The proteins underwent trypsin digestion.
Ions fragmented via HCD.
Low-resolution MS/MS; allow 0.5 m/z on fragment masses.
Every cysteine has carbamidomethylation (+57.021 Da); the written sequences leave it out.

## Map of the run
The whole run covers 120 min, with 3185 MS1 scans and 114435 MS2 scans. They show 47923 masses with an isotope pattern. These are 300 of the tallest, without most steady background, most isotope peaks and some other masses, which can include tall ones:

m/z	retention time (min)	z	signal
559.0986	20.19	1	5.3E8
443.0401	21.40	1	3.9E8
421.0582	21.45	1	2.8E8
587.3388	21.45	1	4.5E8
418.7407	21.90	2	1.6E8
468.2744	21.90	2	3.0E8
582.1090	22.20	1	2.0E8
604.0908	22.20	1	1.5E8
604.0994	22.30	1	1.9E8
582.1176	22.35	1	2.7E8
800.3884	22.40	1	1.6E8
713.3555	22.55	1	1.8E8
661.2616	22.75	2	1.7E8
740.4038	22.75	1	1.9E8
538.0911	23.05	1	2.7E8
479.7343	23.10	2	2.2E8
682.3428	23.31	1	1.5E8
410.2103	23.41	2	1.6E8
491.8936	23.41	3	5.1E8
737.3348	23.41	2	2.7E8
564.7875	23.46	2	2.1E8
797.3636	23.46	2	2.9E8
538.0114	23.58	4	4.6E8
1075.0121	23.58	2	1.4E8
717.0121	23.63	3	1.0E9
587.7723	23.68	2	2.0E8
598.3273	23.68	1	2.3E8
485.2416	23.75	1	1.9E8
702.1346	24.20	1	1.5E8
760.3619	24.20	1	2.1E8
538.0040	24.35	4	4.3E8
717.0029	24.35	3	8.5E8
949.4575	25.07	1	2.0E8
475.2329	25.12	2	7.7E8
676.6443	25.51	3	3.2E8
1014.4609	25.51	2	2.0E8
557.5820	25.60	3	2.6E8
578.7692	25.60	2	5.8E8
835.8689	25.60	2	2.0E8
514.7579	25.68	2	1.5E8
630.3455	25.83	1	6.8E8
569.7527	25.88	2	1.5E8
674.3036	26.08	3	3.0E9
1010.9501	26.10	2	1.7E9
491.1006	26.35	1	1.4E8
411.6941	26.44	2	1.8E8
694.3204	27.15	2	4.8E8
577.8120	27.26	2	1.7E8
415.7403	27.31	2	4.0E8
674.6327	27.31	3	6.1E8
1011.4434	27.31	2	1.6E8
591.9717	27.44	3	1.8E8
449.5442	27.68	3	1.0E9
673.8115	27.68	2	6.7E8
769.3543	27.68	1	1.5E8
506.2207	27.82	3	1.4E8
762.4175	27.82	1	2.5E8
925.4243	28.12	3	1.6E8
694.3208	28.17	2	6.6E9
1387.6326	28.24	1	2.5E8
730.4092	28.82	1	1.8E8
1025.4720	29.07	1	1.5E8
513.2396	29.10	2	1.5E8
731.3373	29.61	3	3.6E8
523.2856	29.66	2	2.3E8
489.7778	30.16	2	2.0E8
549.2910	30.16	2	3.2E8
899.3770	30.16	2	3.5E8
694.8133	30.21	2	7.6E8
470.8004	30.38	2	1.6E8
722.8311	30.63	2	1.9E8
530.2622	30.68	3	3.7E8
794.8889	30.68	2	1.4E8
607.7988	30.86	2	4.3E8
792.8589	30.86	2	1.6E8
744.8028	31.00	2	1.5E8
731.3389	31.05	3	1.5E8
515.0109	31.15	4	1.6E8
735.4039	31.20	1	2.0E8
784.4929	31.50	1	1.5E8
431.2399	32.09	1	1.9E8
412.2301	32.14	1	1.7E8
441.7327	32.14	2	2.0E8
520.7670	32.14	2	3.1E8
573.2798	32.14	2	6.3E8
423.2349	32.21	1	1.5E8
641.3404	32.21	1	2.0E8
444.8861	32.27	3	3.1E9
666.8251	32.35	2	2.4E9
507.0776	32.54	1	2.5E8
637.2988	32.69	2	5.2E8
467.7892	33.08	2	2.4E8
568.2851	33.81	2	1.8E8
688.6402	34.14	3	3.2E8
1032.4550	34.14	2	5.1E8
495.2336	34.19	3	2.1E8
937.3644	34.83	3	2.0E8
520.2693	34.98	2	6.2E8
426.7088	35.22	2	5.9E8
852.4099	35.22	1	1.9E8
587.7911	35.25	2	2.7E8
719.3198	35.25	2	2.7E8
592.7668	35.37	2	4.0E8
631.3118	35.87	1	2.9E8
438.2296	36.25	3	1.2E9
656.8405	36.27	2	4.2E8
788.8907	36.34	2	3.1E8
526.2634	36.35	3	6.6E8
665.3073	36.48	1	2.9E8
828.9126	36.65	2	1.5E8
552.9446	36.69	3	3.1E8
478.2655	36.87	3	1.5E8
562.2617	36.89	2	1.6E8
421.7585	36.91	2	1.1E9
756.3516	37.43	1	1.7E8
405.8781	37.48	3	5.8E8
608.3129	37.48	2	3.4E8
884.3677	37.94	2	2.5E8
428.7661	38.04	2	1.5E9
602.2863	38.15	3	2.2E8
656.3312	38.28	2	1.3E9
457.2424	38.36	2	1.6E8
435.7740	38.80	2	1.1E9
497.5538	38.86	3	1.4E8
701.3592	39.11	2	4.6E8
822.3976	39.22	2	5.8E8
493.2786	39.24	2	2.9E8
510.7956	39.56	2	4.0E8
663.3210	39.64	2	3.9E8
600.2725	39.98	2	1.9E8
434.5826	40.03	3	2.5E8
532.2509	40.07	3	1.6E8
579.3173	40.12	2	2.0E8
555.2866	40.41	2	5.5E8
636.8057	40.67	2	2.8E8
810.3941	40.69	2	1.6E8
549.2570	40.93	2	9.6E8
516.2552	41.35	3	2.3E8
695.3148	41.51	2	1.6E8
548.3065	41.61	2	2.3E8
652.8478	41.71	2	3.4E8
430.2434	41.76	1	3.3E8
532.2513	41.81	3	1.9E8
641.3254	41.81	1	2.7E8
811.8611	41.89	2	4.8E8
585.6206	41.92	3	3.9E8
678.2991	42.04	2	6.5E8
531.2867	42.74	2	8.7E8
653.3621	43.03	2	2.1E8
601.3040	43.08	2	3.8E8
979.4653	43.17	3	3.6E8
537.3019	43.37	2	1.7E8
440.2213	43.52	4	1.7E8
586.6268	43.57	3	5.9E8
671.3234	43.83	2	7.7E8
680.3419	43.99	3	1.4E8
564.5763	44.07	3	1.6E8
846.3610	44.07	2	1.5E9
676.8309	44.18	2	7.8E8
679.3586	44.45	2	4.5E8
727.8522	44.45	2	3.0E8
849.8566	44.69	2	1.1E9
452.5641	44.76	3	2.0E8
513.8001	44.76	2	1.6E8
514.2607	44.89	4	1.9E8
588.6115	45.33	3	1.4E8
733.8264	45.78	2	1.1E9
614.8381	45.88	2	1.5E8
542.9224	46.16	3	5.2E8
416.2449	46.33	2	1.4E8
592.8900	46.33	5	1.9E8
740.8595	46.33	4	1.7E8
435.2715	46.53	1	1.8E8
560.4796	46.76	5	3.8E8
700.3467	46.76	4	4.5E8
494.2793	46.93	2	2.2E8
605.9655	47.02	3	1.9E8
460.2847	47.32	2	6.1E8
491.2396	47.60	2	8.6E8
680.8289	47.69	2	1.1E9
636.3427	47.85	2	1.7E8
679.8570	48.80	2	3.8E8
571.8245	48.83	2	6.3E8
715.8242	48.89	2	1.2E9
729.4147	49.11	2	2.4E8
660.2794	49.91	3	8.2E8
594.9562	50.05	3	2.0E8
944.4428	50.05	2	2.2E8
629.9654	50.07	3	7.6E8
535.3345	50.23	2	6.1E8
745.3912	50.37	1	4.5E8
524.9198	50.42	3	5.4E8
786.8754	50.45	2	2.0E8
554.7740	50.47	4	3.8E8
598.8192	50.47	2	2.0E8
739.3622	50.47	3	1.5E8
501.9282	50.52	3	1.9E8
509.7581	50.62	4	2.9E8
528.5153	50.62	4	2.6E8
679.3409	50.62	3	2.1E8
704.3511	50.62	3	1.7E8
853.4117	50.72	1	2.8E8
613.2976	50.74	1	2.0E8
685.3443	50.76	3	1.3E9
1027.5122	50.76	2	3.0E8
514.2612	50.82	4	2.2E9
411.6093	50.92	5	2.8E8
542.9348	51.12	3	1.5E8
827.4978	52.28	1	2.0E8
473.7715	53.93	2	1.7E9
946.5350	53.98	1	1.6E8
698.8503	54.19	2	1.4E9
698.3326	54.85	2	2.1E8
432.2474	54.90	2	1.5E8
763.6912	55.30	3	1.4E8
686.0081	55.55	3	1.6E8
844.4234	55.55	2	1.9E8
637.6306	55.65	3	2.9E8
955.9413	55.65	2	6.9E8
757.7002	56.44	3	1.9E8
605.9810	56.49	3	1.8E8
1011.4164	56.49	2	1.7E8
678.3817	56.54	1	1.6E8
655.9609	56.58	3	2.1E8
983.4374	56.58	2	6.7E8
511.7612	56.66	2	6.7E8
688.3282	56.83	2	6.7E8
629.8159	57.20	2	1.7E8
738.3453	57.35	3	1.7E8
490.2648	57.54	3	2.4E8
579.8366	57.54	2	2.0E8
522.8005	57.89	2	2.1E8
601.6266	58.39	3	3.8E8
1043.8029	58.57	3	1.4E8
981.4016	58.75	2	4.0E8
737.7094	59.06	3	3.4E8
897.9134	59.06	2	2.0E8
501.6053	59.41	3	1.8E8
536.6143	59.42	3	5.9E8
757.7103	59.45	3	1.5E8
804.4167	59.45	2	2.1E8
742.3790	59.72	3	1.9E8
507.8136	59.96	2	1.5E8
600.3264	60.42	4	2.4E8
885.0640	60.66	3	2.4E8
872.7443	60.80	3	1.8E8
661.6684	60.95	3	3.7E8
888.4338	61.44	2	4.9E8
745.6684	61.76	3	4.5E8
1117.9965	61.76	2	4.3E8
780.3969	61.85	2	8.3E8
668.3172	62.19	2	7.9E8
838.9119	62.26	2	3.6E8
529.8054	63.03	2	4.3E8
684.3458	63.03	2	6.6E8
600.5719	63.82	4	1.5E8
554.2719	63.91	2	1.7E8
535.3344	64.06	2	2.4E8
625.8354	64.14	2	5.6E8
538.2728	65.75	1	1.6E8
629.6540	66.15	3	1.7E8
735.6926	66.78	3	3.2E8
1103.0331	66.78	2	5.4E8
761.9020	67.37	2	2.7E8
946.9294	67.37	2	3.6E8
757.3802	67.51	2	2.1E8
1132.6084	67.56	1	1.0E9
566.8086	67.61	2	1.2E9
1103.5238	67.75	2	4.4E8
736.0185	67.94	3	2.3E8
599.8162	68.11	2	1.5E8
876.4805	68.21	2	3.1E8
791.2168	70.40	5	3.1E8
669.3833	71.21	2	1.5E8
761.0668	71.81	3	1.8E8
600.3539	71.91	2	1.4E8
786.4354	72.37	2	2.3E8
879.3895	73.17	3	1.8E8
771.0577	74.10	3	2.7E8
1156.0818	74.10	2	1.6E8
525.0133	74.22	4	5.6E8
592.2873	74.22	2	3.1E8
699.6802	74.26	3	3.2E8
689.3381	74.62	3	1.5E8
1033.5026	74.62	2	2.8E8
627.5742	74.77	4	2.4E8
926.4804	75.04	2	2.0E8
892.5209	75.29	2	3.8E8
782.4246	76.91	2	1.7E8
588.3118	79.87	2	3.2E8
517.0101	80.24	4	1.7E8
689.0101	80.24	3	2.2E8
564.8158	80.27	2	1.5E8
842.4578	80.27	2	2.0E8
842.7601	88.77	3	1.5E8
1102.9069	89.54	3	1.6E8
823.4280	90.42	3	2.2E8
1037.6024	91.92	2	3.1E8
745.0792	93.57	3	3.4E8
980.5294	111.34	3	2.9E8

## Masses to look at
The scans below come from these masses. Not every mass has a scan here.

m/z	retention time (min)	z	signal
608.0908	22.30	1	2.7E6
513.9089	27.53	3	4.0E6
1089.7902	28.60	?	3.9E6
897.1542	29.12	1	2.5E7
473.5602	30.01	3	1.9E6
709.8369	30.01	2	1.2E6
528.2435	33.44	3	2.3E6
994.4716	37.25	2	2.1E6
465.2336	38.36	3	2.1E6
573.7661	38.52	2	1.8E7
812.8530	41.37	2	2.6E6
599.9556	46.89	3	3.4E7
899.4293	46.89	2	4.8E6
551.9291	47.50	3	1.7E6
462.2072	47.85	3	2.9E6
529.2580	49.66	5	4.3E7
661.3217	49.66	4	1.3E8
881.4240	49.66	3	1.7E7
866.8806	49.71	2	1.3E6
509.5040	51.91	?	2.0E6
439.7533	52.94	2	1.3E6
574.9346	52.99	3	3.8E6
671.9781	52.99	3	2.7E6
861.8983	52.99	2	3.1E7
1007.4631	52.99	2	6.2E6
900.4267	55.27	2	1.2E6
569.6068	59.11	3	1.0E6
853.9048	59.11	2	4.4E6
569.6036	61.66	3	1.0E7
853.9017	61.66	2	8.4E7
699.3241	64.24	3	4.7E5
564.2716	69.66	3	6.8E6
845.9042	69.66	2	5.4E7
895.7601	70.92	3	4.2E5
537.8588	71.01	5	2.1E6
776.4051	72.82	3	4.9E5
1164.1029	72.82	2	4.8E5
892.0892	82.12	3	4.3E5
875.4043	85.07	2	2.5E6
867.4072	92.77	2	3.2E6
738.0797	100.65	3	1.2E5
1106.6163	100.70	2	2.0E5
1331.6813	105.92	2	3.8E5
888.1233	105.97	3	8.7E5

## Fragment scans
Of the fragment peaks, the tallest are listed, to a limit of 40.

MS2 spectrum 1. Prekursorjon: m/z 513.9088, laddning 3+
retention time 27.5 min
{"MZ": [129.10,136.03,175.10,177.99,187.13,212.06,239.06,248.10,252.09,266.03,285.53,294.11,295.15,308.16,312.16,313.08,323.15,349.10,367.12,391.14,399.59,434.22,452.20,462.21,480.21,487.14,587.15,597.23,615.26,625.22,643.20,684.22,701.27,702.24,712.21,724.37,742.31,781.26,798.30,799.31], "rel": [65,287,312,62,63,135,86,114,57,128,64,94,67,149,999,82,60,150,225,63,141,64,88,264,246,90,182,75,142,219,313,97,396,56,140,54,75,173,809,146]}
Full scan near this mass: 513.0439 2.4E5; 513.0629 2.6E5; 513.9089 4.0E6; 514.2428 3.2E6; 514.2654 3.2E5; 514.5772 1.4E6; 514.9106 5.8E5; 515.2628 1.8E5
Identified fragments: 129.10 (b2), 136.03 (immonium Y), 175.10 (y1), 248.10 (b3-H2O), 266.03 (b3), 294.11 (y2-H2O or y4(2+)), 312.16 (y2), 349.10 (b4-H2O), 367.12 (b4), 399.59 (y6(2+)), 452.20 (a5), 462.21 (b5-H2O), 480.21 (b5), 587.15 (y4), 615.26 (b11(2+) or a6), 625.22 (b6-H2O), 643.20 (b6), 684.22 (y5-NH3), 701.27 (y5), 702.24 (y5 13C), 724.37 (b7-H2O), 742.31 (b7), 781.26 (y6-NH3), 798.30 (y6), 799.31 (y6 13C)
Proposed peptide: GAHTLYVPNCDHR (99%)

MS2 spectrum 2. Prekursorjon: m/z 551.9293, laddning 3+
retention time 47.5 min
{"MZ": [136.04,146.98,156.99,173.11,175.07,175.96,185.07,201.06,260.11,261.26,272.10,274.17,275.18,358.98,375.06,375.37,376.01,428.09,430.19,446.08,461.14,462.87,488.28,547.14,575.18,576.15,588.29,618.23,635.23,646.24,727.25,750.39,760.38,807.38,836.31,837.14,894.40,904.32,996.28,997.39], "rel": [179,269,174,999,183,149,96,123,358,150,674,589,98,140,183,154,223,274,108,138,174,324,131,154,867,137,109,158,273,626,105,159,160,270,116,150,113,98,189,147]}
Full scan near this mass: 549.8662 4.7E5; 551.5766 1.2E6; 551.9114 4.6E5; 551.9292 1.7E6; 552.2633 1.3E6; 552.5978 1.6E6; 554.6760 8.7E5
Identified fragments: 146.98 (y1), 260.11 (y2), 272.10 (b2), 358.98 (b3), 375.06 (y3), 428.09 (b4-H2O), 446.08 (b4), 488.28 (y4), 575.18 (b5), 576.15 (b5 13C), 618.23 (a6 or y5-NH3), 635.23 (y5), 646.24 (b6), 750.39 (y6), 760.38 (b7), 807.38 (y7), 894.40 (y8), 904.32 (b9)
Proposed peptide: RN[Deamidated]SSEANSGDFLDLK (98%)

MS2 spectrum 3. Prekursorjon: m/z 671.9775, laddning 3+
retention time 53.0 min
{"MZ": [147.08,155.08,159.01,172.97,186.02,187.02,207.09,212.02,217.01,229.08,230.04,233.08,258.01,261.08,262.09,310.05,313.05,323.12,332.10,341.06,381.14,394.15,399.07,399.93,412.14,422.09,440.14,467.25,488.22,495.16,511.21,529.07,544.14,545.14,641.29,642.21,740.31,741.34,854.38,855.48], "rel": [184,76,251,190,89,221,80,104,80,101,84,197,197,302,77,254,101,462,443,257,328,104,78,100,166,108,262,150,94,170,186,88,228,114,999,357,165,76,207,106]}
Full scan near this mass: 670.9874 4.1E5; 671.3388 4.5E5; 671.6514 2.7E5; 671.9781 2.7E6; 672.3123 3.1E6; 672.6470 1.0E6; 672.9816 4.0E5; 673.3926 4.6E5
Identified fragments: 147.08 (y1), 159.01 (immonium W), 187.02 (b2), 258.01 (b3), 310.05 (y2), 341.06 (b4-H2O), 381.14 (y3), 440.14 (b5-H2O), 511.21 (b6-H2O), 529.07 (b6), 544.14 (y4), 641.29 (y5), 642.21 (y5 13C), 740.31 (y6), 741.34 (y6 13C), 854.38 (y7), 855.48 (y7 13C)
Proposed peptide: EGATVAWDDSQNVPYAYK (99%)

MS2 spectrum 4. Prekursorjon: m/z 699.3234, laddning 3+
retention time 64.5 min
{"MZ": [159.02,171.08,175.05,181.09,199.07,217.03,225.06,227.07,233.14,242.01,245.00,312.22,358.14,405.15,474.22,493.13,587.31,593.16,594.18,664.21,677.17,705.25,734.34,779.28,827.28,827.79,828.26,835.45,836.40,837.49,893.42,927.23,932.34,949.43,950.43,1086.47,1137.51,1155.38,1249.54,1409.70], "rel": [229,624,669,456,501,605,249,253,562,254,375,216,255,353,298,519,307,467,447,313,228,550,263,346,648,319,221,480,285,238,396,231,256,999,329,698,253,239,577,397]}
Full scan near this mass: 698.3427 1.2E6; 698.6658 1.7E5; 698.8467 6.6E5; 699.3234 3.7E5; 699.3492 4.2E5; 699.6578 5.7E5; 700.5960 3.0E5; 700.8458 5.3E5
Identified fragments: 175.05 (y1), 181.09 (y3(2+)), 217.03 (a2), 227.07 (b2-H2O), 245.00 (b2), 474.22 (y4), 587.31 (y5), 705.25 (y11(2+)), 734.34 (y6), 779.28 (y12(2+)), 827.28 (y13(2+)), 835.45 (y7), 836.40 (y7 13C), 932.34 (y8-NH3), 949.43 (y8), 950.43 (y8 13C), 1086.47 (y9), 1249.54 (y10), 1409.70 (y11)
Proposed peptide: EDPTPFCYHNTFLLADR (99%)

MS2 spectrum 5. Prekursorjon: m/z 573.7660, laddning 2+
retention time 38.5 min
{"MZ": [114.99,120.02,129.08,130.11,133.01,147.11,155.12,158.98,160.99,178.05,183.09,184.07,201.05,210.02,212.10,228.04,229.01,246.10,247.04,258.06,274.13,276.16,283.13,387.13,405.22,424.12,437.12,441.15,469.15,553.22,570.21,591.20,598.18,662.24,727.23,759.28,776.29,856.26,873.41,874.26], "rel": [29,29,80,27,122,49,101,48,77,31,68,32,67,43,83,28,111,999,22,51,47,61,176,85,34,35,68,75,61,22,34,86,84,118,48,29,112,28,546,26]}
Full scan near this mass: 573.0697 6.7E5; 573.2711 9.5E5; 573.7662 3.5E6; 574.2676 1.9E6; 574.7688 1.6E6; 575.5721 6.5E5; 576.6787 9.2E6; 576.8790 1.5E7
Identified fragments: 129.08 (y1-H2O), 133.01 (a1), 147.11 (y1), 158.98 (immonium W), 246.10 (a2), 258.06 (y2-H2O), 274.13 (b2), 276.16 (y2), 387.13 (y3-H2O), 405.22 (y3), 591.20 (y4), 662.24 (y5), 759.28 (y6-NH3), 776.29 (y6), 873.41 (y7), 874.26 (y7 13C)
Proposed peptide: CLPNAWEEK (99%)

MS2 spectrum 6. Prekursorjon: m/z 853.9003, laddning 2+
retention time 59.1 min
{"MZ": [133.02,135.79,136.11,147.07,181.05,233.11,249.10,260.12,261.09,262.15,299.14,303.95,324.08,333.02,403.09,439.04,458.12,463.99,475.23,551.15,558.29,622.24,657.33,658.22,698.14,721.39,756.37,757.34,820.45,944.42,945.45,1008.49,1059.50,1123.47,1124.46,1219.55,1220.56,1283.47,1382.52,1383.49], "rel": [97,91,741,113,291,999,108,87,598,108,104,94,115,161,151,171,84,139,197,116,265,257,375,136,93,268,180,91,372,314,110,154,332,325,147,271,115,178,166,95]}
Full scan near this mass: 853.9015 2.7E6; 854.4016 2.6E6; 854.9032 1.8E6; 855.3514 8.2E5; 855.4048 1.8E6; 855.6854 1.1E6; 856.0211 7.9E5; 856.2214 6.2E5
Identified fragments: 136.11 (immonium Y), 147.07 (y1), 233.11 (a2), 260.12 (y2), 261.09 (b2), 458.12 (y4-NH3), 475.23 (y4), 622.24 (y5), 721.39 (y6), 756.37 (b6), 757.34 (b6 13C), 820.45 (y7), 1008.49 (y9), 1123.47 (y10), 1124.46 (y10 13C), 1283.47 (y11)
Proposed peptide: FLYCDGMVVM[Oxidation]NTLK (99%)

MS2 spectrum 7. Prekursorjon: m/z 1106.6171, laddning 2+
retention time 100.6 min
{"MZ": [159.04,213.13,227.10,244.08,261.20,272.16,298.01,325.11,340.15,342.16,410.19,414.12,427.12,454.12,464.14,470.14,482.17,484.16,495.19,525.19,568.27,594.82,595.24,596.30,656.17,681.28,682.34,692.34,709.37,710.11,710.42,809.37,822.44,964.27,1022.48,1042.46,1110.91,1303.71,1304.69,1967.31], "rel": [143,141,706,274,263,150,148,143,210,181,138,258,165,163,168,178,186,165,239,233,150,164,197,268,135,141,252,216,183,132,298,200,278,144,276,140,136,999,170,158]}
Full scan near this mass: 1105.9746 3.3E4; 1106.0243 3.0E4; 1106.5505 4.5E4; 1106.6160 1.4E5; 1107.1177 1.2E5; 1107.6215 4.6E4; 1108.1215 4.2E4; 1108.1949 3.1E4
Identified fragments: 244.08 (y2-NH3), 261.20 (y2), 298.01 (b3), 427.12 (b4), 495.19 (y4), 568.27 (y10(2+)), 594.82 (y11-H2O(2+)), 692.34 (y6-NH3), 709.37 (y6), 822.44 (y7), 1022.48 (y9), 1303.71 (y12), 1304.69 (y12 13C)
Proposed peptide: SLPELGQALPALSILDVSFNK (99%)

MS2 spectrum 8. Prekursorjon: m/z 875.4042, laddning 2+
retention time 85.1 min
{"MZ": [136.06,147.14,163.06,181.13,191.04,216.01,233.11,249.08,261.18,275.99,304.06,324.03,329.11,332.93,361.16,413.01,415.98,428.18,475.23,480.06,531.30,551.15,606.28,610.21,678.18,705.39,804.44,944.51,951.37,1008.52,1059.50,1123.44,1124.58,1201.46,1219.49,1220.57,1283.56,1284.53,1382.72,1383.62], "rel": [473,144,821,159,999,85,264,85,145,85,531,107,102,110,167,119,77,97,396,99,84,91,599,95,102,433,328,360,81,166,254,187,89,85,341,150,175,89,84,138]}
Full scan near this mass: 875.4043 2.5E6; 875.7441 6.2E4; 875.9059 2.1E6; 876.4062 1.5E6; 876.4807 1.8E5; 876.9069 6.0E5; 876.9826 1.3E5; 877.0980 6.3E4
Relative to scan 6, this peptide measures about 43.01 Da heavier. Recurring here: scan 6's y1, y4, y9, y10 and y11. Shifted by that mass: scan 6's b2 to 304.06.
Identified fragments: 136.06 (immonium Y), 147.14 (y1), 163.06 (a1), 191.04 (b1), 275.99 (a2), 304.06 (b2), 361.16 (y3), 475.23 (y4), 606.28 (y5), 610.21 (b4-NH3), 705.39 (y6), 804.44 (y7), 951.37 (y8), 1008.52 (y9), 1123.44 (y10), 1124.58 (y10 13C), 1283.56 (y11), 1284.53 (y11 13C)
Proposed peptide: [Carbamyl]-FLYCDGM[Oxidation]VVMNTLK (85%); else something else (15%)

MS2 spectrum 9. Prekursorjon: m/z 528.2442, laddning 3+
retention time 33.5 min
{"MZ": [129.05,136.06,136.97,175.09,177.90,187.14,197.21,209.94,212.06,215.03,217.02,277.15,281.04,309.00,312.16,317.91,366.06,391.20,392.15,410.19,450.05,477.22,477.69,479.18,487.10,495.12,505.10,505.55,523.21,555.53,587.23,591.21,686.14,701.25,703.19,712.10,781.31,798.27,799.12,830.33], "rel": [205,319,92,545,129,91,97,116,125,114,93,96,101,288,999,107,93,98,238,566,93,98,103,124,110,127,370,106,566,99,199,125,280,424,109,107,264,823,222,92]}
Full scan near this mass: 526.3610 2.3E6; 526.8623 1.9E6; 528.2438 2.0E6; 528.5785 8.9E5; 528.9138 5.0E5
Compared with scan 1, this peptide measures about 43.01 Da heavier. Recurring here: scan 1's y1, y2, y4, y5 and y6. Shifted by that mass: scan 1's b3 to 309.00, b4 to 410.19, b5 to 523.21.
Identified fragments: 136.06 (immonium Y), 175.09 (y1), 281.04 (a3), 309.00 (b3), 312.16 (y2), 392.15 (b4-H2O or y9(3+)), 410.19 (b4), 523.21 (b5), 587.23 (y4), 701.25 (y5), 781.31 (y6-NH3), 798.27 (y6), 799.12 (y6 13C)
Proposed peptide: [Carbamyl]-GAHTLYVPNCDHR (85%); else something else (15%)

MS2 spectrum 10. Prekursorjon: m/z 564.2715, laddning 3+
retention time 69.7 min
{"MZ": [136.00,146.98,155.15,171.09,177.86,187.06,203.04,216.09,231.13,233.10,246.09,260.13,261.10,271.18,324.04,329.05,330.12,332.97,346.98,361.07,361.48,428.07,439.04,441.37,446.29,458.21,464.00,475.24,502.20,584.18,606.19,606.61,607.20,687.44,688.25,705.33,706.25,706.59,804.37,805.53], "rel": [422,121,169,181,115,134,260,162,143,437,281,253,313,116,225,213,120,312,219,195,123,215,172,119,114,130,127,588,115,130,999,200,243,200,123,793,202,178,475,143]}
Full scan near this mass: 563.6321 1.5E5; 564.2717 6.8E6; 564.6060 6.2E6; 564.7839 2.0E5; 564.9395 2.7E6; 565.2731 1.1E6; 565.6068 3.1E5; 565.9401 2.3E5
Compared with scan 6, the neutral mass is about 15.99 Da lighter. The peaks in common include scan 6's b2, y1, y2 and y4. Moved by the same mass: scan 6's y5 to 606.19, y6 to 705.33, y7 to 804.37.
Identified fragments: 136.00 (immonium Y), 146.98 (y1), 233.10 (a2), 260.13 (y2), 261.10 (b2), 361.07 (y3), 458.21 (y4-NH3), 475.24 (y4), 584.18 (b4), 606.19 (y5), 705.33 (y6), 706.25 (y6 13C), 804.37 (y7), 805.53 (y7 13C)
Proposed peptide: FLYCDGMVVMNTLK (99%)

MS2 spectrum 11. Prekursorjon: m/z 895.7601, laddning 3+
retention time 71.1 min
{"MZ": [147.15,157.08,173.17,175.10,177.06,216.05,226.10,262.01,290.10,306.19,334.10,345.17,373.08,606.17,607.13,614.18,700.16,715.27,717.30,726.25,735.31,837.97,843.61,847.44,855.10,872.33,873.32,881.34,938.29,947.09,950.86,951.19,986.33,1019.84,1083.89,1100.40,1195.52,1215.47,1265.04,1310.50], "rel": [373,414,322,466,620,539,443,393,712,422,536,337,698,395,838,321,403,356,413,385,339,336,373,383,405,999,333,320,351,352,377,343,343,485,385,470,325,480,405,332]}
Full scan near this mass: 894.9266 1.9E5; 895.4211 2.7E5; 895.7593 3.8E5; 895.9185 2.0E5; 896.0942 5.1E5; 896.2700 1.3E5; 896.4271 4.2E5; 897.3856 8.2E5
Identified fragments: 147.15 (y1), 157.08 (b1), 216.05 (a2), 262.01 (y2), 607.13 (y5), 735.31 (y6), 872.33 (y7 or b7), 950.86 (y16(2+)), 1019.84 (y17(2+)), 1100.40 (y9), 1215.47 (y10), 1265.04 (y21(2+))
Proposed peptide: [Carbamyl]-LSQEFHSLEDKLDLDHKSEEDK (85%); else something else (15%)

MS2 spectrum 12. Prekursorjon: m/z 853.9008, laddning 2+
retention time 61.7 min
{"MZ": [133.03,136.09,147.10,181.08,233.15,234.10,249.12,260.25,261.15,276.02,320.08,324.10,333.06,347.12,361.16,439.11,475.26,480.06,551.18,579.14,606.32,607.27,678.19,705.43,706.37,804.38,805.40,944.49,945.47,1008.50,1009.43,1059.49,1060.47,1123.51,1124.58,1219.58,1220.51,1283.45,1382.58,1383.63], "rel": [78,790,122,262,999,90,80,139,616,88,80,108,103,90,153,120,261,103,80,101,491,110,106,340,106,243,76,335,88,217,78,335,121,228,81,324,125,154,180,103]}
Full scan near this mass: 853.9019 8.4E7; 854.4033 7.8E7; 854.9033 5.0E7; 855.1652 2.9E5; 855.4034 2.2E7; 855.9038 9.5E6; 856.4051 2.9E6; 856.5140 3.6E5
Same precursor as scan 6, but 3 min later. A modification may sit on another residue here, which would move the fragments between the two sites. The peaks in common include that scan's b2, y1, y2, y4, y9, y10 and y11.
Identified fragments: 136.09 (immonium Y), 147.10 (y1), 233.15 (a2), 260.25 (y2), 261.15 (b2), 361.16 (y3), 475.26 (y4), 606.32 (y5), 607.27 (y5 13C), 705.43 (y6), 706.37 (y6 13C), 804.38 (y7), 805.40 (y7 13C), 1008.50 (y9), 1009.43 (y9 13C), 1123.51 (y10), 1124.58 (y10 13C), 1283.45 (y11)
Proposed peptide: FLYCDGM[Oxidation]VVMNTLK (99%)

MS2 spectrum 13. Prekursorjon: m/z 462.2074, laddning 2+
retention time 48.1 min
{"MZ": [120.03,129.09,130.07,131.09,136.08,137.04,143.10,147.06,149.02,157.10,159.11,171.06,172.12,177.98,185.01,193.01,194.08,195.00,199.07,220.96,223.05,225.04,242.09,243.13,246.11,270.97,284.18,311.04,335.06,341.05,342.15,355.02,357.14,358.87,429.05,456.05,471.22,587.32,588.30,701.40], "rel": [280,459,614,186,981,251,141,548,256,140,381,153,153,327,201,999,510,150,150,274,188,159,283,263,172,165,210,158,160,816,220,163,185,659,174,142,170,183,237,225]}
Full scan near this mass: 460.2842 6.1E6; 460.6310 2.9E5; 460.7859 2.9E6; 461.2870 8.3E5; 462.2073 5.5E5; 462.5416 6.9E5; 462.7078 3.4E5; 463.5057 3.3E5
Identified fragments: no assignments
Proposed peptide: no confident match

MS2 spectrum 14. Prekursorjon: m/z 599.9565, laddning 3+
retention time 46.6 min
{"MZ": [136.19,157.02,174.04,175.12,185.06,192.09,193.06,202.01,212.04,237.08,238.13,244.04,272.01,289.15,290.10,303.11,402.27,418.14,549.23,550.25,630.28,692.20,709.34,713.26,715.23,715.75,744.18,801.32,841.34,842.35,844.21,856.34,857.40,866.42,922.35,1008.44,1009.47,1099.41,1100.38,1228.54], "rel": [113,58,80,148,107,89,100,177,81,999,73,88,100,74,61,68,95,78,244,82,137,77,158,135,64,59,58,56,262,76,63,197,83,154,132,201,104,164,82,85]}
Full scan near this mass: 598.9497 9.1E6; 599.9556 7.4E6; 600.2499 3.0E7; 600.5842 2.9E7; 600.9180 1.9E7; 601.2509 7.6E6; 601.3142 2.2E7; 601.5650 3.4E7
Identified fragments: 185.06 (b3(2+)), 303.11 (y2), 418.14 (y3), 630.28 (y5), 715.23 (y12(2+)), 744.18 (y6), 841.34 (y7), 842.35 (y7 13C), 844.21 (b7)
Proposed peptide: [Carbamyl]-HSTVFDNLPNPDDRK (35%); else something else (65%)

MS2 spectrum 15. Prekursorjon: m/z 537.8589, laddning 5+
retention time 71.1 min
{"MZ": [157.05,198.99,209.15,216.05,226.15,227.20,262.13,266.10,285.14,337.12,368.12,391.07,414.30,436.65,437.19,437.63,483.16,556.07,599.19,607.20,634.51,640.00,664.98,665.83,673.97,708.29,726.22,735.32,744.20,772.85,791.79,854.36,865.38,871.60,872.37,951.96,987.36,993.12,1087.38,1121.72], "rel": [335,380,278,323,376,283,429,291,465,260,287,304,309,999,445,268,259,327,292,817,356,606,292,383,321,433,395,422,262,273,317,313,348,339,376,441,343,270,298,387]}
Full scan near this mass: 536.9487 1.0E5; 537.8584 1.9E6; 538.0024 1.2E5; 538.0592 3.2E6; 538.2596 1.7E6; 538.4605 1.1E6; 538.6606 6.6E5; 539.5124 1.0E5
Identified fragments: 157.05 (b1), 216.05 (a2), 262.13 (y2), 368.12 (y6(2+)), 391.07 (y3), 436.65 (b7(2+) or y7(2+)), 483.16 (b4-H2O), 607.20 (y5), 634.51 (y16(3+)), 664.98 (y11(2+)), 735.32 (y6), 854.36 (b7-H2O or y7-H2O), 872.37 (y7 or b7), 987.36 (y8)
Proposed peptide: [Carbamyl]-LSQEFHSLEDKLDLDHKSEEDK (35%); else something else (65%)

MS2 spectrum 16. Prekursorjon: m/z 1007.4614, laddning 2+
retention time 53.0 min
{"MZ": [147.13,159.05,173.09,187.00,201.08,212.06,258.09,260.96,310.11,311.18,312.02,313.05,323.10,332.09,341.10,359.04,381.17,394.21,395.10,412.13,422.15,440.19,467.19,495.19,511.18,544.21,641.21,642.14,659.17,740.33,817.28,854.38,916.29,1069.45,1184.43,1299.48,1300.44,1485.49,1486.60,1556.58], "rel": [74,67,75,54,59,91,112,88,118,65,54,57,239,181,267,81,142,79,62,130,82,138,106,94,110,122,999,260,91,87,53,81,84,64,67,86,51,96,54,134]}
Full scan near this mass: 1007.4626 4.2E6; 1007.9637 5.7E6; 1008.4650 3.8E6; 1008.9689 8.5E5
Same neutral mass as scan 3, at another charge and at about the same time. Shared peaks include scan 3's b3, y1, y2, y3, y4, y5, y6 and y7.
Identified fragments: 147.13 (y1), 187.00 (b2), 258.09 (b3), 310.11 (y2), 341.10 (b4-H2O), 359.04 (b4), 381.17 (y3), 440.19 (b5-H2O), 511.18 (b6-H2O), 544.21 (y4), 641.21 (y5), 642.14 (y5 13C), 740.33 (y6), 854.38 (y7), 1069.45 (y9), 1184.43 (y10), 1299.48 (y11), 1300.44 (y11 13C), 1485.49 (y12), 1486.60 (y12 13C), 1556.58 (y13)
Proposed peptide: EGATVAWDDSQNVPYAYK (99%)

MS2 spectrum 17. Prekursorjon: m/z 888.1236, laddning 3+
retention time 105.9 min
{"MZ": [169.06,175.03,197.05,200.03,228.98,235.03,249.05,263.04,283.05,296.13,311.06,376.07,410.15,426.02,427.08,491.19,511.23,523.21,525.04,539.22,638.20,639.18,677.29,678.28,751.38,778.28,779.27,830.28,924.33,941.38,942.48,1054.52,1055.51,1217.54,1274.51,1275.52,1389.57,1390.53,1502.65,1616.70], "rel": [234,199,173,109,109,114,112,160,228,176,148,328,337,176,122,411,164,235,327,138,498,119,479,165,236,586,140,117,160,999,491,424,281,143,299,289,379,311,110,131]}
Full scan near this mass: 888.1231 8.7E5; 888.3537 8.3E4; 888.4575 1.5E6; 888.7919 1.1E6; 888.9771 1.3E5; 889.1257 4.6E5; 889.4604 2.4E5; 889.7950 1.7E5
Identified fragments: 175.03 (y1), 228.98 (b2), 376.07 (b3), 491.19 (y4), 511.23 (a4), 539.22 (b4), 638.20 (b5), 639.18 (b5 13C), 677.29 (y5), 678.28 (y5 13C), 751.38 (b6), 778.28 (y6), 779.27 (y6 13C), 830.28 (b7-H2O), 924.33 (y7-NH3), 941.38 (y7), 942.48 (y7 13C), 1054.52 (y8), 1055.51 (y8 13C), 1217.54 (y9), 1274.51 (y10), 1275.52 (y10 13C), 1389.57 (y11), 1390.53 (y11 13C), 1502.65 (y12), 1616.70 (y13)
Proposed peptide: LDFYVLPVVNIDGYIYTWTTNR (99%)

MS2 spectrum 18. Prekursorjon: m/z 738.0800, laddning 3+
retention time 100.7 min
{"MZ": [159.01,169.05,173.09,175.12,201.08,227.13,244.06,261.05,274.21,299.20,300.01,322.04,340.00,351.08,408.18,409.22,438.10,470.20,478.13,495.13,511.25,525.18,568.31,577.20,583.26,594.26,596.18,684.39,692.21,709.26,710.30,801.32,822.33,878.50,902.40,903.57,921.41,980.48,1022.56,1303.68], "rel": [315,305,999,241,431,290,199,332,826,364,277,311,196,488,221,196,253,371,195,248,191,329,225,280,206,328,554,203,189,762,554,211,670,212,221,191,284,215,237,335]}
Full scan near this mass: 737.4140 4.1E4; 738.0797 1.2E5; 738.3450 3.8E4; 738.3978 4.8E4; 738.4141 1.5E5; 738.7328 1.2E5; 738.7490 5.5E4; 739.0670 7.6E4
Same neutral mass as scan 7, at another charge and at about the same time. Recurring here: that scan's y2, y4, y6, y7, y9, y10(2+) and y12.
Identified fragments: 173.09 (a2), 201.08 (b2), 244.06 (y2-NH3), 261.05 (y2), 299.20 (b6(2+)), 408.18 (y3), 478.13 (y4-NH3), 495.13 (y4), 568.31 (y10(2+)), 577.20 (y5-NH3), 594.26 (y5), 596.18 (b12(2+)), 692.21 (y6-NH3), 709.26 (y6), 822.33 (y7), 1022.56 (y9), 1303.68 (y12)
Proposed peptide: SLPELGQALPALSILDVSFNK (99%)

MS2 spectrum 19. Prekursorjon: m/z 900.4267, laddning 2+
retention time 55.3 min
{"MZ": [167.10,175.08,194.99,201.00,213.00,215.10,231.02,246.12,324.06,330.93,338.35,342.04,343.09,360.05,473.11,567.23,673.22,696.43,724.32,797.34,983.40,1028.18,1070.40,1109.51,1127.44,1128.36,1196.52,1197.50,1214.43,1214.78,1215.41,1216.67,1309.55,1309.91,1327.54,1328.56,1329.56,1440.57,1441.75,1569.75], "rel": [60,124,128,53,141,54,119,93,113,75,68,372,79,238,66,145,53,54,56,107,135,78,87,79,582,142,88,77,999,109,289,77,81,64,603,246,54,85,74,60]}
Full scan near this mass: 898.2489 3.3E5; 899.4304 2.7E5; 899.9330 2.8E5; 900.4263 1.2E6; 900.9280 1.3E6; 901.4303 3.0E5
Identified fragments: 175.08 (y1), 213.00 (b2-H2O), 231.02 (b2), 342.04 (b3-H2O), 360.05 (b3), 473.11 (b4), 567.23 (y4), 673.22 (b6), 696.43 (y5), 797.34 (y6), 983.40 (y7), 1070.40 (y8), 1109.51 (y9-H2O), 1127.44 (y9), 1128.36 (y9 13C), 1196.52 (y10-H2O), 1214.43 (y10), 1309.55 (y11-H2O), 1327.54 (y11), 1328.56 (y11 13C), 1440.57 (y12), 1441.75 (y12 13C), 1569.75 (y13)
Proposed peptide: ETEILSGSWTEQTYR (99%)

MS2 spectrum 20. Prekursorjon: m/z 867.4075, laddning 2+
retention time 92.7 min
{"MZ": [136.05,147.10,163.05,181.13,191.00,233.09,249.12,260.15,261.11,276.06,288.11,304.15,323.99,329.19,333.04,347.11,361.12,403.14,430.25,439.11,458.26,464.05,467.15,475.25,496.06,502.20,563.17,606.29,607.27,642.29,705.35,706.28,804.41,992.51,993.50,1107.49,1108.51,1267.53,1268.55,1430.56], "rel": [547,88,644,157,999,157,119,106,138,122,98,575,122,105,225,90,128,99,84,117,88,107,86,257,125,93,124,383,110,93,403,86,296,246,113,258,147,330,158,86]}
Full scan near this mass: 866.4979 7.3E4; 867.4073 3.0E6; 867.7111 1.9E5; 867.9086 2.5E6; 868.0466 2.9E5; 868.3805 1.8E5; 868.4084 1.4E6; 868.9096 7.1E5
Compared with scan 8, the neutral mass is about 15.99 Da lighter. The peaks in common include that scan's b1, b2, y1, y3, y4, y5, y6 and y7. Moved by the same mass: that scan's y9 to 992.51, y10 to 1107.49, y11 to 1267.53.
Identified fragments: 136.05 (immonium Y), 147.10 (y1), 163.05 (a1), 191.00 (b1), 260.15 (y2), 276.06 (a2), 304.15 (b2), 361.12 (y3), 439.11 (a3), 458.26 (y4-NH3), 467.15 (b3), 475.25 (y4), 606.29 (y5), 607.27 (y5 13C), 705.35 (y6), 706.28 (y6 13C), 804.41 (y7), 992.51 (y9), 993.50 (y9 13C), 1107.49 (y10), 1108.51 (y10 13C), 1267.53 (y11), 1268.55 (y11 13C), 1430.56 (y12)
Proposed peptide: [Carbamyl]-FLYCDGMVVMNTLK (90%)

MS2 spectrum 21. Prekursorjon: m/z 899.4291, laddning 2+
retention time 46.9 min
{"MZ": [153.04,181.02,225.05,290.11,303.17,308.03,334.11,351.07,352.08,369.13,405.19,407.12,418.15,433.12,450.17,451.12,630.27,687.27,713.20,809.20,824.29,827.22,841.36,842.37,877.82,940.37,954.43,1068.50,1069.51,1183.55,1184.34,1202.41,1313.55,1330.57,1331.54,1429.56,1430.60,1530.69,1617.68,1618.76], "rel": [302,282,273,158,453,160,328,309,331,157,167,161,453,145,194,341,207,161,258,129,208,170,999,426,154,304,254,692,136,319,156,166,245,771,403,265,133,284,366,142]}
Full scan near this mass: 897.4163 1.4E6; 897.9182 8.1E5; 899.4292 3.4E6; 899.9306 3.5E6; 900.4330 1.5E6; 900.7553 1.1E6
Identified fragments: 153.04 (a1), 181.02 (b1), 303.17 (y2), 351.07 (b3-H2O), 369.13 (b3), 418.15 (y3), 450.17 (b4-H2O), 630.27 (y5), 713.20 (b6-NH3), 809.20 (y14(2+)), 824.29 (y7-NH3), 827.22 (b7-NH3), 841.36 (y7), 842.37 (y7 13C), 940.37 (b8-NH3), 954.43 (y8), 1068.50 (y9), 1069.51 (y9 13C), 1183.55 (y10), 1313.55 (y11-NH3), 1330.57 (y11), 1331.54 (y11 13C), 1429.56 (y12), 1430.60 (y12 13C), 1530.69 (y13), 1617.68 (y14), 1618.76 (y14 13C)
Proposed peptide: [Carbamyl]-HSTVFDNLPNPDDRK (90%)

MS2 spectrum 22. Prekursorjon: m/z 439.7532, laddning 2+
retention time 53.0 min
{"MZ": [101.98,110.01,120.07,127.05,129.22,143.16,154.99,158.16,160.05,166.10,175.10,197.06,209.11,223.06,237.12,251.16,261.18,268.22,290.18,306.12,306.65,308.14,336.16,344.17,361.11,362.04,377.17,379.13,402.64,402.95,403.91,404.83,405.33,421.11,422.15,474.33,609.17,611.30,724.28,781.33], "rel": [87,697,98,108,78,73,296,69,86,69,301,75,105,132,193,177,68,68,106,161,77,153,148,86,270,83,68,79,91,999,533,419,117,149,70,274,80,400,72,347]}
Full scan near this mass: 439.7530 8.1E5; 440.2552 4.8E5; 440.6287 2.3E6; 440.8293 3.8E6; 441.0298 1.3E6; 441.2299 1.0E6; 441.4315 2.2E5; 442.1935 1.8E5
Identified fragments: 110.01 (immonium H), 127.05 (a2), 154.99 (b2), 158.16 (y1-NH3), 175.10 (y1), 268.22 (b3), 306.12 (y4(2+)), 361.11 (y2), 362.04 (y2 13C), 377.17 (a4), 474.33 (y3), 611.30 (y4), 724.28 (y5), 781.33 (y6)
Proposed peptide: PGLHIWR (99%)

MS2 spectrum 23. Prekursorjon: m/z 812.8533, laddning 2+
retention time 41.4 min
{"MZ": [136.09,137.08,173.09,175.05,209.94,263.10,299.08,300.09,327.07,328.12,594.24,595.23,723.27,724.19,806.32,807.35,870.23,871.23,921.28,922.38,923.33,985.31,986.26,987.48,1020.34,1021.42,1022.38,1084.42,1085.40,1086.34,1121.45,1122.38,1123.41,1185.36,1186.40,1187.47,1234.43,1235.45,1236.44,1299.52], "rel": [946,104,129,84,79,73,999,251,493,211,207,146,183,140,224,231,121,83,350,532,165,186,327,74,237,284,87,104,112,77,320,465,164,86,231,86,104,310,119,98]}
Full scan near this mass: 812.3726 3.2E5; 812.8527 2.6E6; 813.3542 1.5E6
Identified fragments: 175.05 (y1), 299.08 (a2), 327.07 (b2), 594.24 (y5), 723.27 (y6), 870.23 (y7), 871.23 (y7 13C), 985.31 (y8), 1084.42 (y9), 1185.36 (y10)
Proposed peptide: YYLTVDM[Oxidation]ESTACR (99%)

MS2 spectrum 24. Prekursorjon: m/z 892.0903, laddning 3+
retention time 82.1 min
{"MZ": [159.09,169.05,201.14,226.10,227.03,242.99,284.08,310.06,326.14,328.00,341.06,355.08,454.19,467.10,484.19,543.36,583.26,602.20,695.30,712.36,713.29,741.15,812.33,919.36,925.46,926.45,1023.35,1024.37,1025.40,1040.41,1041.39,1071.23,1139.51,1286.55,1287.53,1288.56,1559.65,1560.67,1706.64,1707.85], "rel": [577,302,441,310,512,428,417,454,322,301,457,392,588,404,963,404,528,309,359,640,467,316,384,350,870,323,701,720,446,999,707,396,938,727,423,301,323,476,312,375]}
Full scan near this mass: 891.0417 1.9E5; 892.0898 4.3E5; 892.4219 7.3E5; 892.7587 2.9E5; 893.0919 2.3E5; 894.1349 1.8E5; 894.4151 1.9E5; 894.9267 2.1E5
Identified fragments: 159.09 (immonium W), 484.19 (y4), 583.26 (y5), 602.20 (b11(2+)), 695.30 (b12(2+) or y6-NH3), 712.36 (y6), 741.15 (b7), 925.46 (y8), 926.45 (y8 13C), 1040.41 (y9), 1041.39 (y9 13C), 1139.51 (y10), 1286.55 (y11), 1287.53 (y11 13C), 1559.65 (y13), 1706.64 (y14)
Proposed peptide: VGQDDPEVQFSWFVDNVEVHTAR (99%)

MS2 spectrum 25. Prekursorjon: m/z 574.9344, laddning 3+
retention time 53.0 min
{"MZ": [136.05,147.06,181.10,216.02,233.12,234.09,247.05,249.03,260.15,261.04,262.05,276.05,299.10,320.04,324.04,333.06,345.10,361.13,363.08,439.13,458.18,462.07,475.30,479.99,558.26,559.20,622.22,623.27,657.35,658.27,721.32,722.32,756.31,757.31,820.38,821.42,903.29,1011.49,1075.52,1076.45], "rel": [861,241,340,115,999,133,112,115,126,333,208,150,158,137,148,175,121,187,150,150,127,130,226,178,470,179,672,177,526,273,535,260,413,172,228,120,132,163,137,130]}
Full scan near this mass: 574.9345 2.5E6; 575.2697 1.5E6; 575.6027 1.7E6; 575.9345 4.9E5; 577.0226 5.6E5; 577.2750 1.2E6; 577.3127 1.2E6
Compared with scan 12, the neutral mass is about 15.99 Da heavier. The peaks in common include that scan's b2, y1, y2, y3 and y4. Moved by the same mass: scan 12's y5 to 622.22, y6 to 721.32, y7 to 820.38.
Identified fragments: 136.05 (immonium Y), 147.06 (y1), 181.10 (y3(2+)), 233.12 (a2), 260.15 (y2), 261.04 (b2), 361.13 (y3), 458.18 (y4-NH3), 475.30 (y4), 622.22 (y5), 623.27 (y5 13C), 721.32 (y6), 722.32 (y6 13C), 756.31 (b6), 757.31 (b6 13C), 820.38 (y7), 821.42 (y7 13C), 903.29 (b7)
Proposed peptide: FLYCDGM[Oxidation]VVM[Oxidation]NTLK (99%)

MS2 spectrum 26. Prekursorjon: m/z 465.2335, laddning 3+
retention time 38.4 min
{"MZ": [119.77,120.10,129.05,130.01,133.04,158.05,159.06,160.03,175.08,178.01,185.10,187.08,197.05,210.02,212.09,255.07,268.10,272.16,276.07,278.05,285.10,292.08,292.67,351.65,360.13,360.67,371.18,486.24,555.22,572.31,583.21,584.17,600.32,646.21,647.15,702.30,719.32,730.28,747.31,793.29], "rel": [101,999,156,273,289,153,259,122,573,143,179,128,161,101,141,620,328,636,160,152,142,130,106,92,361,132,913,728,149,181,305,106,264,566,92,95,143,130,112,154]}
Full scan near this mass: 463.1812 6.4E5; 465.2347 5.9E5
Identified fragments: 120.10 (immonium F), 158.05 (y1-NH3), 159.06 (immonium W), 175.08 (y1), 255.07 (y2-NH3), 268.10 (b2-NH3), 272.16 (y2), 285.10 (b2), 371.18 (y3), 486.24 (y4), 555.22 (y8(2+)), 572.31 (a4), 600.32 (b4), 646.21 (y5), 647.15 (y5 13C), 747.31 (b5), 793.29 (y6)
Proposed peptide: KRWEFCDVPR picked at isotope +1 (99%)

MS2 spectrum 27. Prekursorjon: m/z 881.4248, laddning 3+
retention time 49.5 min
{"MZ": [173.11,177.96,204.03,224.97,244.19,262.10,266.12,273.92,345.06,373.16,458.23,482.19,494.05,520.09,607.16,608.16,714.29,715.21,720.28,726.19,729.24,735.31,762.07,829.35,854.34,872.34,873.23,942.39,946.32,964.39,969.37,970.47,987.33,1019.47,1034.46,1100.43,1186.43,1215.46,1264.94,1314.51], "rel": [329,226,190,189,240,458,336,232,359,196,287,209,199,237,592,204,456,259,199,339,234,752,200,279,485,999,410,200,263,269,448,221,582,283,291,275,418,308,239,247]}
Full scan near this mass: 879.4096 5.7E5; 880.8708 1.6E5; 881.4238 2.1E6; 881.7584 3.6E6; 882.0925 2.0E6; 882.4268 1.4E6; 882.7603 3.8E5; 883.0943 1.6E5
Relative to scan 11, this peptide measures about 43.01 Da lighter. Shared peaks include that scan's y2, y5, y6, y9, y10, y17(2+) and y21(2+).
Identified fragments: 173.11 (a2), 262.10 (y2), 373.16 (y3-H2O), 458.23 (b4), 494.05 (y8(2+)), 520.09 (y4), 607.16 (y5), 608.16 (y5 13C), 714.29 (b12(2+)), 720.28 (y12-NH3(2+) or y12-H2O(2+)), 729.24 (y12(2+) or y18(3+)), 735.31 (y6), 829.35 (b7), 854.34 (y7-H2O), 872.34 (y7), 873.23 (y7 13C), 942.39 (b8), 969.37 (y8-H2O), 970.47 (y8-H2O 13C), 987.33 (y8), 1019.47 (y17(2+)), 1100.43 (y9), 1186.43 (b10), 1215.46 (y10), 1264.94 (y21(2+)), 1314.51 (b11)
Proposed peptide: LSQEFHSLEDKLDLDHKSEEDK (99%)

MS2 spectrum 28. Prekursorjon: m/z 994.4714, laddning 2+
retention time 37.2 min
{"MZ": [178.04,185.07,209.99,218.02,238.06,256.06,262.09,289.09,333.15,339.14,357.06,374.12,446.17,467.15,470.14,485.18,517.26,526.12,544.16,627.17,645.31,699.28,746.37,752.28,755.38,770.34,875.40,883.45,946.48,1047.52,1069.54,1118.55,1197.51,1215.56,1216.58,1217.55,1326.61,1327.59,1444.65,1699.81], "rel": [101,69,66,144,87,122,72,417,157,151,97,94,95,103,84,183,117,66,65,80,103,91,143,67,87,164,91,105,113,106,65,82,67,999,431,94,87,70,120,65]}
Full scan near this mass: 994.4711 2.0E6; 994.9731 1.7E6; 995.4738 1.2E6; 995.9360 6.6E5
Identified fragments: 218.02 (b2), 262.09 (y2), 289.09 (b3), 333.15 (y3), 446.17 (y4), 517.26 (y5), 526.12 (b6-H2O), 544.16 (b6), 627.17 (b7-H2O), 645.31 (y6 or b7), 746.37 (y7), 755.38 (b8-H2O), 875.40 (y8), 946.48 (y9), 1047.52 (y10), 1118.55 (y11), 1197.51 (y12-H2O), 1215.56 (y12), 1216.58 (y12 13C), 1326.61 (y13-NH3 or b14-NH3), 1444.65 (y14), 1699.81 (y17)
Proposed peptide: CGAPSATQPATAETQAIADK (99%)

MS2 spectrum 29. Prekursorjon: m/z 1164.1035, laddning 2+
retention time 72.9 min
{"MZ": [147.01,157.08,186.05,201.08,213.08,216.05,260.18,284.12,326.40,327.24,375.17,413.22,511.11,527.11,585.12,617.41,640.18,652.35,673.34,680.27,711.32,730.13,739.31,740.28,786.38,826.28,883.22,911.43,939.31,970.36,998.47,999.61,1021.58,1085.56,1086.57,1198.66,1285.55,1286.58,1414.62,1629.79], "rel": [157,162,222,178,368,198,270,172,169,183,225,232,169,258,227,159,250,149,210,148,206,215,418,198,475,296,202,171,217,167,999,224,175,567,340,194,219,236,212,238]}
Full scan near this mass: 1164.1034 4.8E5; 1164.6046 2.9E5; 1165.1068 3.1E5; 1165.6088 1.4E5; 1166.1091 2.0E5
Identified fragments: 147.01 (y1), 260.18 (y2), 375.17 (y3), 585.12 (b6), 673.34 (y6), 680.27 (b7-H2O), 786.38 (y7), 998.47 (y9), 999.61 (y9 13C), 1021.58 (y19(2+)), 1085.56 (y10), 1086.57 (y10 13C), 1198.66 (y11), 1285.55 (y12), 1414.62 (y13), 1629.79 (y15)
Proposed peptide: TALSPDLSQESLSPDLGQLDLK (99%)

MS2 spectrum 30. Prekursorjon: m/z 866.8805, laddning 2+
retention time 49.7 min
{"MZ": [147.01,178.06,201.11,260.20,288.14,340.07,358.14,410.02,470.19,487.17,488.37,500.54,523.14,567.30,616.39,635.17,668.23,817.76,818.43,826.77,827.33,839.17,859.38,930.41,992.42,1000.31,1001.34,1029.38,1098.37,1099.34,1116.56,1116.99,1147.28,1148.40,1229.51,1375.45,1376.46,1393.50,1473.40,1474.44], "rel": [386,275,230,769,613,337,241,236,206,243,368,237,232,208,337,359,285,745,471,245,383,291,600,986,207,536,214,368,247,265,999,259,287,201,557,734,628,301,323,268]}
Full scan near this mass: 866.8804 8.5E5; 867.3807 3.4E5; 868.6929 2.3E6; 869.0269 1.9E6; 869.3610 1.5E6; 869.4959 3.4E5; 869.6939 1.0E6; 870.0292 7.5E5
Compared with scan 2, this peptide measures about 78.98 Da heavier. Shared peaks include scan 2's y1, y2, y4 and y5. Moved by the same mass: that scan's b7 to 839.17.
Identified fragments: 147.01 (y1), 260.20 (y2), 340.07 (b3-H3PO4), 358.14 (y3-NH3), 410.02 (a3), 470.19 (y4-H2O), 488.37 (y4), 500.54 (b10-H3PO4(2+)), 635.17 (y5), 817.76 (p-H3PO4(2+)), 839.17 (b7), 1000.31 (b10-H3PO4), 1001.34 (b10-H3PO4 13C), 1098.37 (b10), 1147.28 (b11-H3PO4), 1148.40 (b11-H3PO4 13C), 1375.45 (b13-H3PO4), 1376.46 (b13-H3PO4 13C), 1473.40 (b13), 1474.44 (b13 13C)
Proposed peptide: RNS[Phospho]SEANSGDFLDLK (80%); else something else (20%)

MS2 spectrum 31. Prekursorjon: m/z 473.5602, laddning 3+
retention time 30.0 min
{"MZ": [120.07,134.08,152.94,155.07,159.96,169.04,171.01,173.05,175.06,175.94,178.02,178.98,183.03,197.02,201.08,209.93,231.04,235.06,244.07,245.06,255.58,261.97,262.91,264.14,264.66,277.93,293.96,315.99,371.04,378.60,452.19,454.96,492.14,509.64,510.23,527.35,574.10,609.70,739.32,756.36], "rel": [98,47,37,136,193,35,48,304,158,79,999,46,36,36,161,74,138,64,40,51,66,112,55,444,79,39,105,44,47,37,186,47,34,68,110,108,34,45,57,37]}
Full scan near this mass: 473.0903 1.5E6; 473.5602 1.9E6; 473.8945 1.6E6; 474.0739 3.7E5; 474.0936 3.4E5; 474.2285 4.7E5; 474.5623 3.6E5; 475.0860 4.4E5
Identified fragments: 120.07 (immonium F), 173.05 (a2), 175.06 (y1), 183.03 (b2-H2O), 201.08 (b2), 244.07 (a3), 264.14 (y4(2+)), 452.19 (y8(2+)), 510.23 (y9(2+) or y4-NH3), 527.35 (y4), 609.70 (y11(2+)), 756.36 (y7)
Proposed peptide: AEAEDFGGDPVRR (99%)

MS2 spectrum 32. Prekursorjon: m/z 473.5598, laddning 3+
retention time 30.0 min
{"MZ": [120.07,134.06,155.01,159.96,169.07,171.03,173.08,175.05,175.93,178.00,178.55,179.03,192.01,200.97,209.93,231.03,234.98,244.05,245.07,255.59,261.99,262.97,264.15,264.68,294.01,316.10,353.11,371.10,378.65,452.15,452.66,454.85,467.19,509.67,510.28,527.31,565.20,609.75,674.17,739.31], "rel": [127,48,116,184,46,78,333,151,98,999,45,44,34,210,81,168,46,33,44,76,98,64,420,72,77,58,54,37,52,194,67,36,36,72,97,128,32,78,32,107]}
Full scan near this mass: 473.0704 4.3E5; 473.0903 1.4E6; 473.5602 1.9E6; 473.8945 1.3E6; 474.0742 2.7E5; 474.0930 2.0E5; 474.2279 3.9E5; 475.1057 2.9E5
The same precursor as scan 31 and at about the same time. The peaks in common include that scan's b2, y1, y4, y4(2+), y8(2+) and y11(2+).
Identified fragments: 120.07 (immonium F), 173.08 (a2), 175.05 (y1), 200.97 (b2), 244.05 (a3), 264.15 (y4(2+)), 378.65 (y7(2+)), 452.15 (y8(2+)), 509.67 (y9(2+)), 527.31 (y4), 609.75 (y11(2+)), 674.17 (y12(2+)), 739.31 (y7-NH3)
Proposed peptide: AEAEDFGGDPVRR (99%)

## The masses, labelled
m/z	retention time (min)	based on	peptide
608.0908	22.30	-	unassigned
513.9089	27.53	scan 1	GAHTLYVPNCDHR
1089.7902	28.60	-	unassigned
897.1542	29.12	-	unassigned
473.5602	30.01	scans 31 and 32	AEAEDFGGDPVRR
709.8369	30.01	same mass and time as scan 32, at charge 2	AEAEDFGGDPVRR
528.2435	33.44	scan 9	[Carbamyl]-GAHTLYVPNCDHR
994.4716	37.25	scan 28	CGAPSATQPATAETQAIADK
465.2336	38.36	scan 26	KRWEFCDVPR picked at isotope +1
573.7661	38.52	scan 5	CLPNAWEEK
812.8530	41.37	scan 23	YYLTVDM[Oxidation]ESTACR
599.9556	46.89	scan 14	[Carbamyl]-HSTVFDNLPNPDDRK (only a guess)
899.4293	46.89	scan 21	[Carbamyl]-HSTVFDNLPNPDDRK
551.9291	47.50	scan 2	RN[Deamidated]SSEANSGDFLDLK
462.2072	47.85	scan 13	unassigned
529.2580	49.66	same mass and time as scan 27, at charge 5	LSQEFHSLEDKLDLDHKSEEDK
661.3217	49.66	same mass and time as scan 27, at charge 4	LSQEFHSLEDKLDLDHKSEEDK
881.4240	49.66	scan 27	LSQEFHSLEDKLDLDHKSEEDK
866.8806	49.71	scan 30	RNS[Phospho]SEANSGDFLDLK (uncertain)
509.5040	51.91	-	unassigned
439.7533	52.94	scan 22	PGLHIWR
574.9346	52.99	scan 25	FLYCDGM[Oxidation]VVM[Oxidation]NTLK
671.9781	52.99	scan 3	EGATVAWDDSQNVPYAYK
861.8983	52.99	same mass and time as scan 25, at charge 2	FLYCDGM[Oxidation]VVM[Oxidation]NTLK
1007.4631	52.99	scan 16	EGATVAWDDSQNVPYAYK
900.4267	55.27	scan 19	ETEILSGSWTEQTYR
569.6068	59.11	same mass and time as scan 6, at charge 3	FLYCDGMVVM[Oxidation]NTLK
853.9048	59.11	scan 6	FLYCDGMVVM[Oxidation]NTLK
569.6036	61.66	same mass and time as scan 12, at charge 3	FLYCDGM[Oxidation]VVMNTLK
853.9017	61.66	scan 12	FLYCDGM[Oxidation]VVMNTLK
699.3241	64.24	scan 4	EDPTPFCYHNTFLLADR
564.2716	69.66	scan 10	FLYCDGMVVMNTLK
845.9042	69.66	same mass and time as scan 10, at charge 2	FLYCDGMVVMNTLK
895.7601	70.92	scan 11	[Carbamyl]-LSQEFHSLEDKLDLDHKSEEDK
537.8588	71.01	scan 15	[Carbamyl]-LSQEFHSLEDKLDLDHKSEEDK (only a guess)
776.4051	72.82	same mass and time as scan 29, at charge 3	TALSPDLSQESLSPDLGQLDLK
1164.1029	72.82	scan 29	TALSPDLSQESLSPDLGQLDLK
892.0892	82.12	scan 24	VGQDDPEVQFSWFVDNVEVHTAR
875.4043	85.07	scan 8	[Carbamyl]-FLYCDGM[Oxidation]VVMNTLK
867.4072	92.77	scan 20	[Carbamyl]-FLYCDGMVVMNTLK
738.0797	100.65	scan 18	SLPELGQALPALSILDVSFNK
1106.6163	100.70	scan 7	SLPELGQALPALSILDVSFNK
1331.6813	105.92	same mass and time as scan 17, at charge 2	LDFYVLPVVNIDGYIYTWTTNR
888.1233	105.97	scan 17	LDFYVLPVVNIDGYIYTWTTNR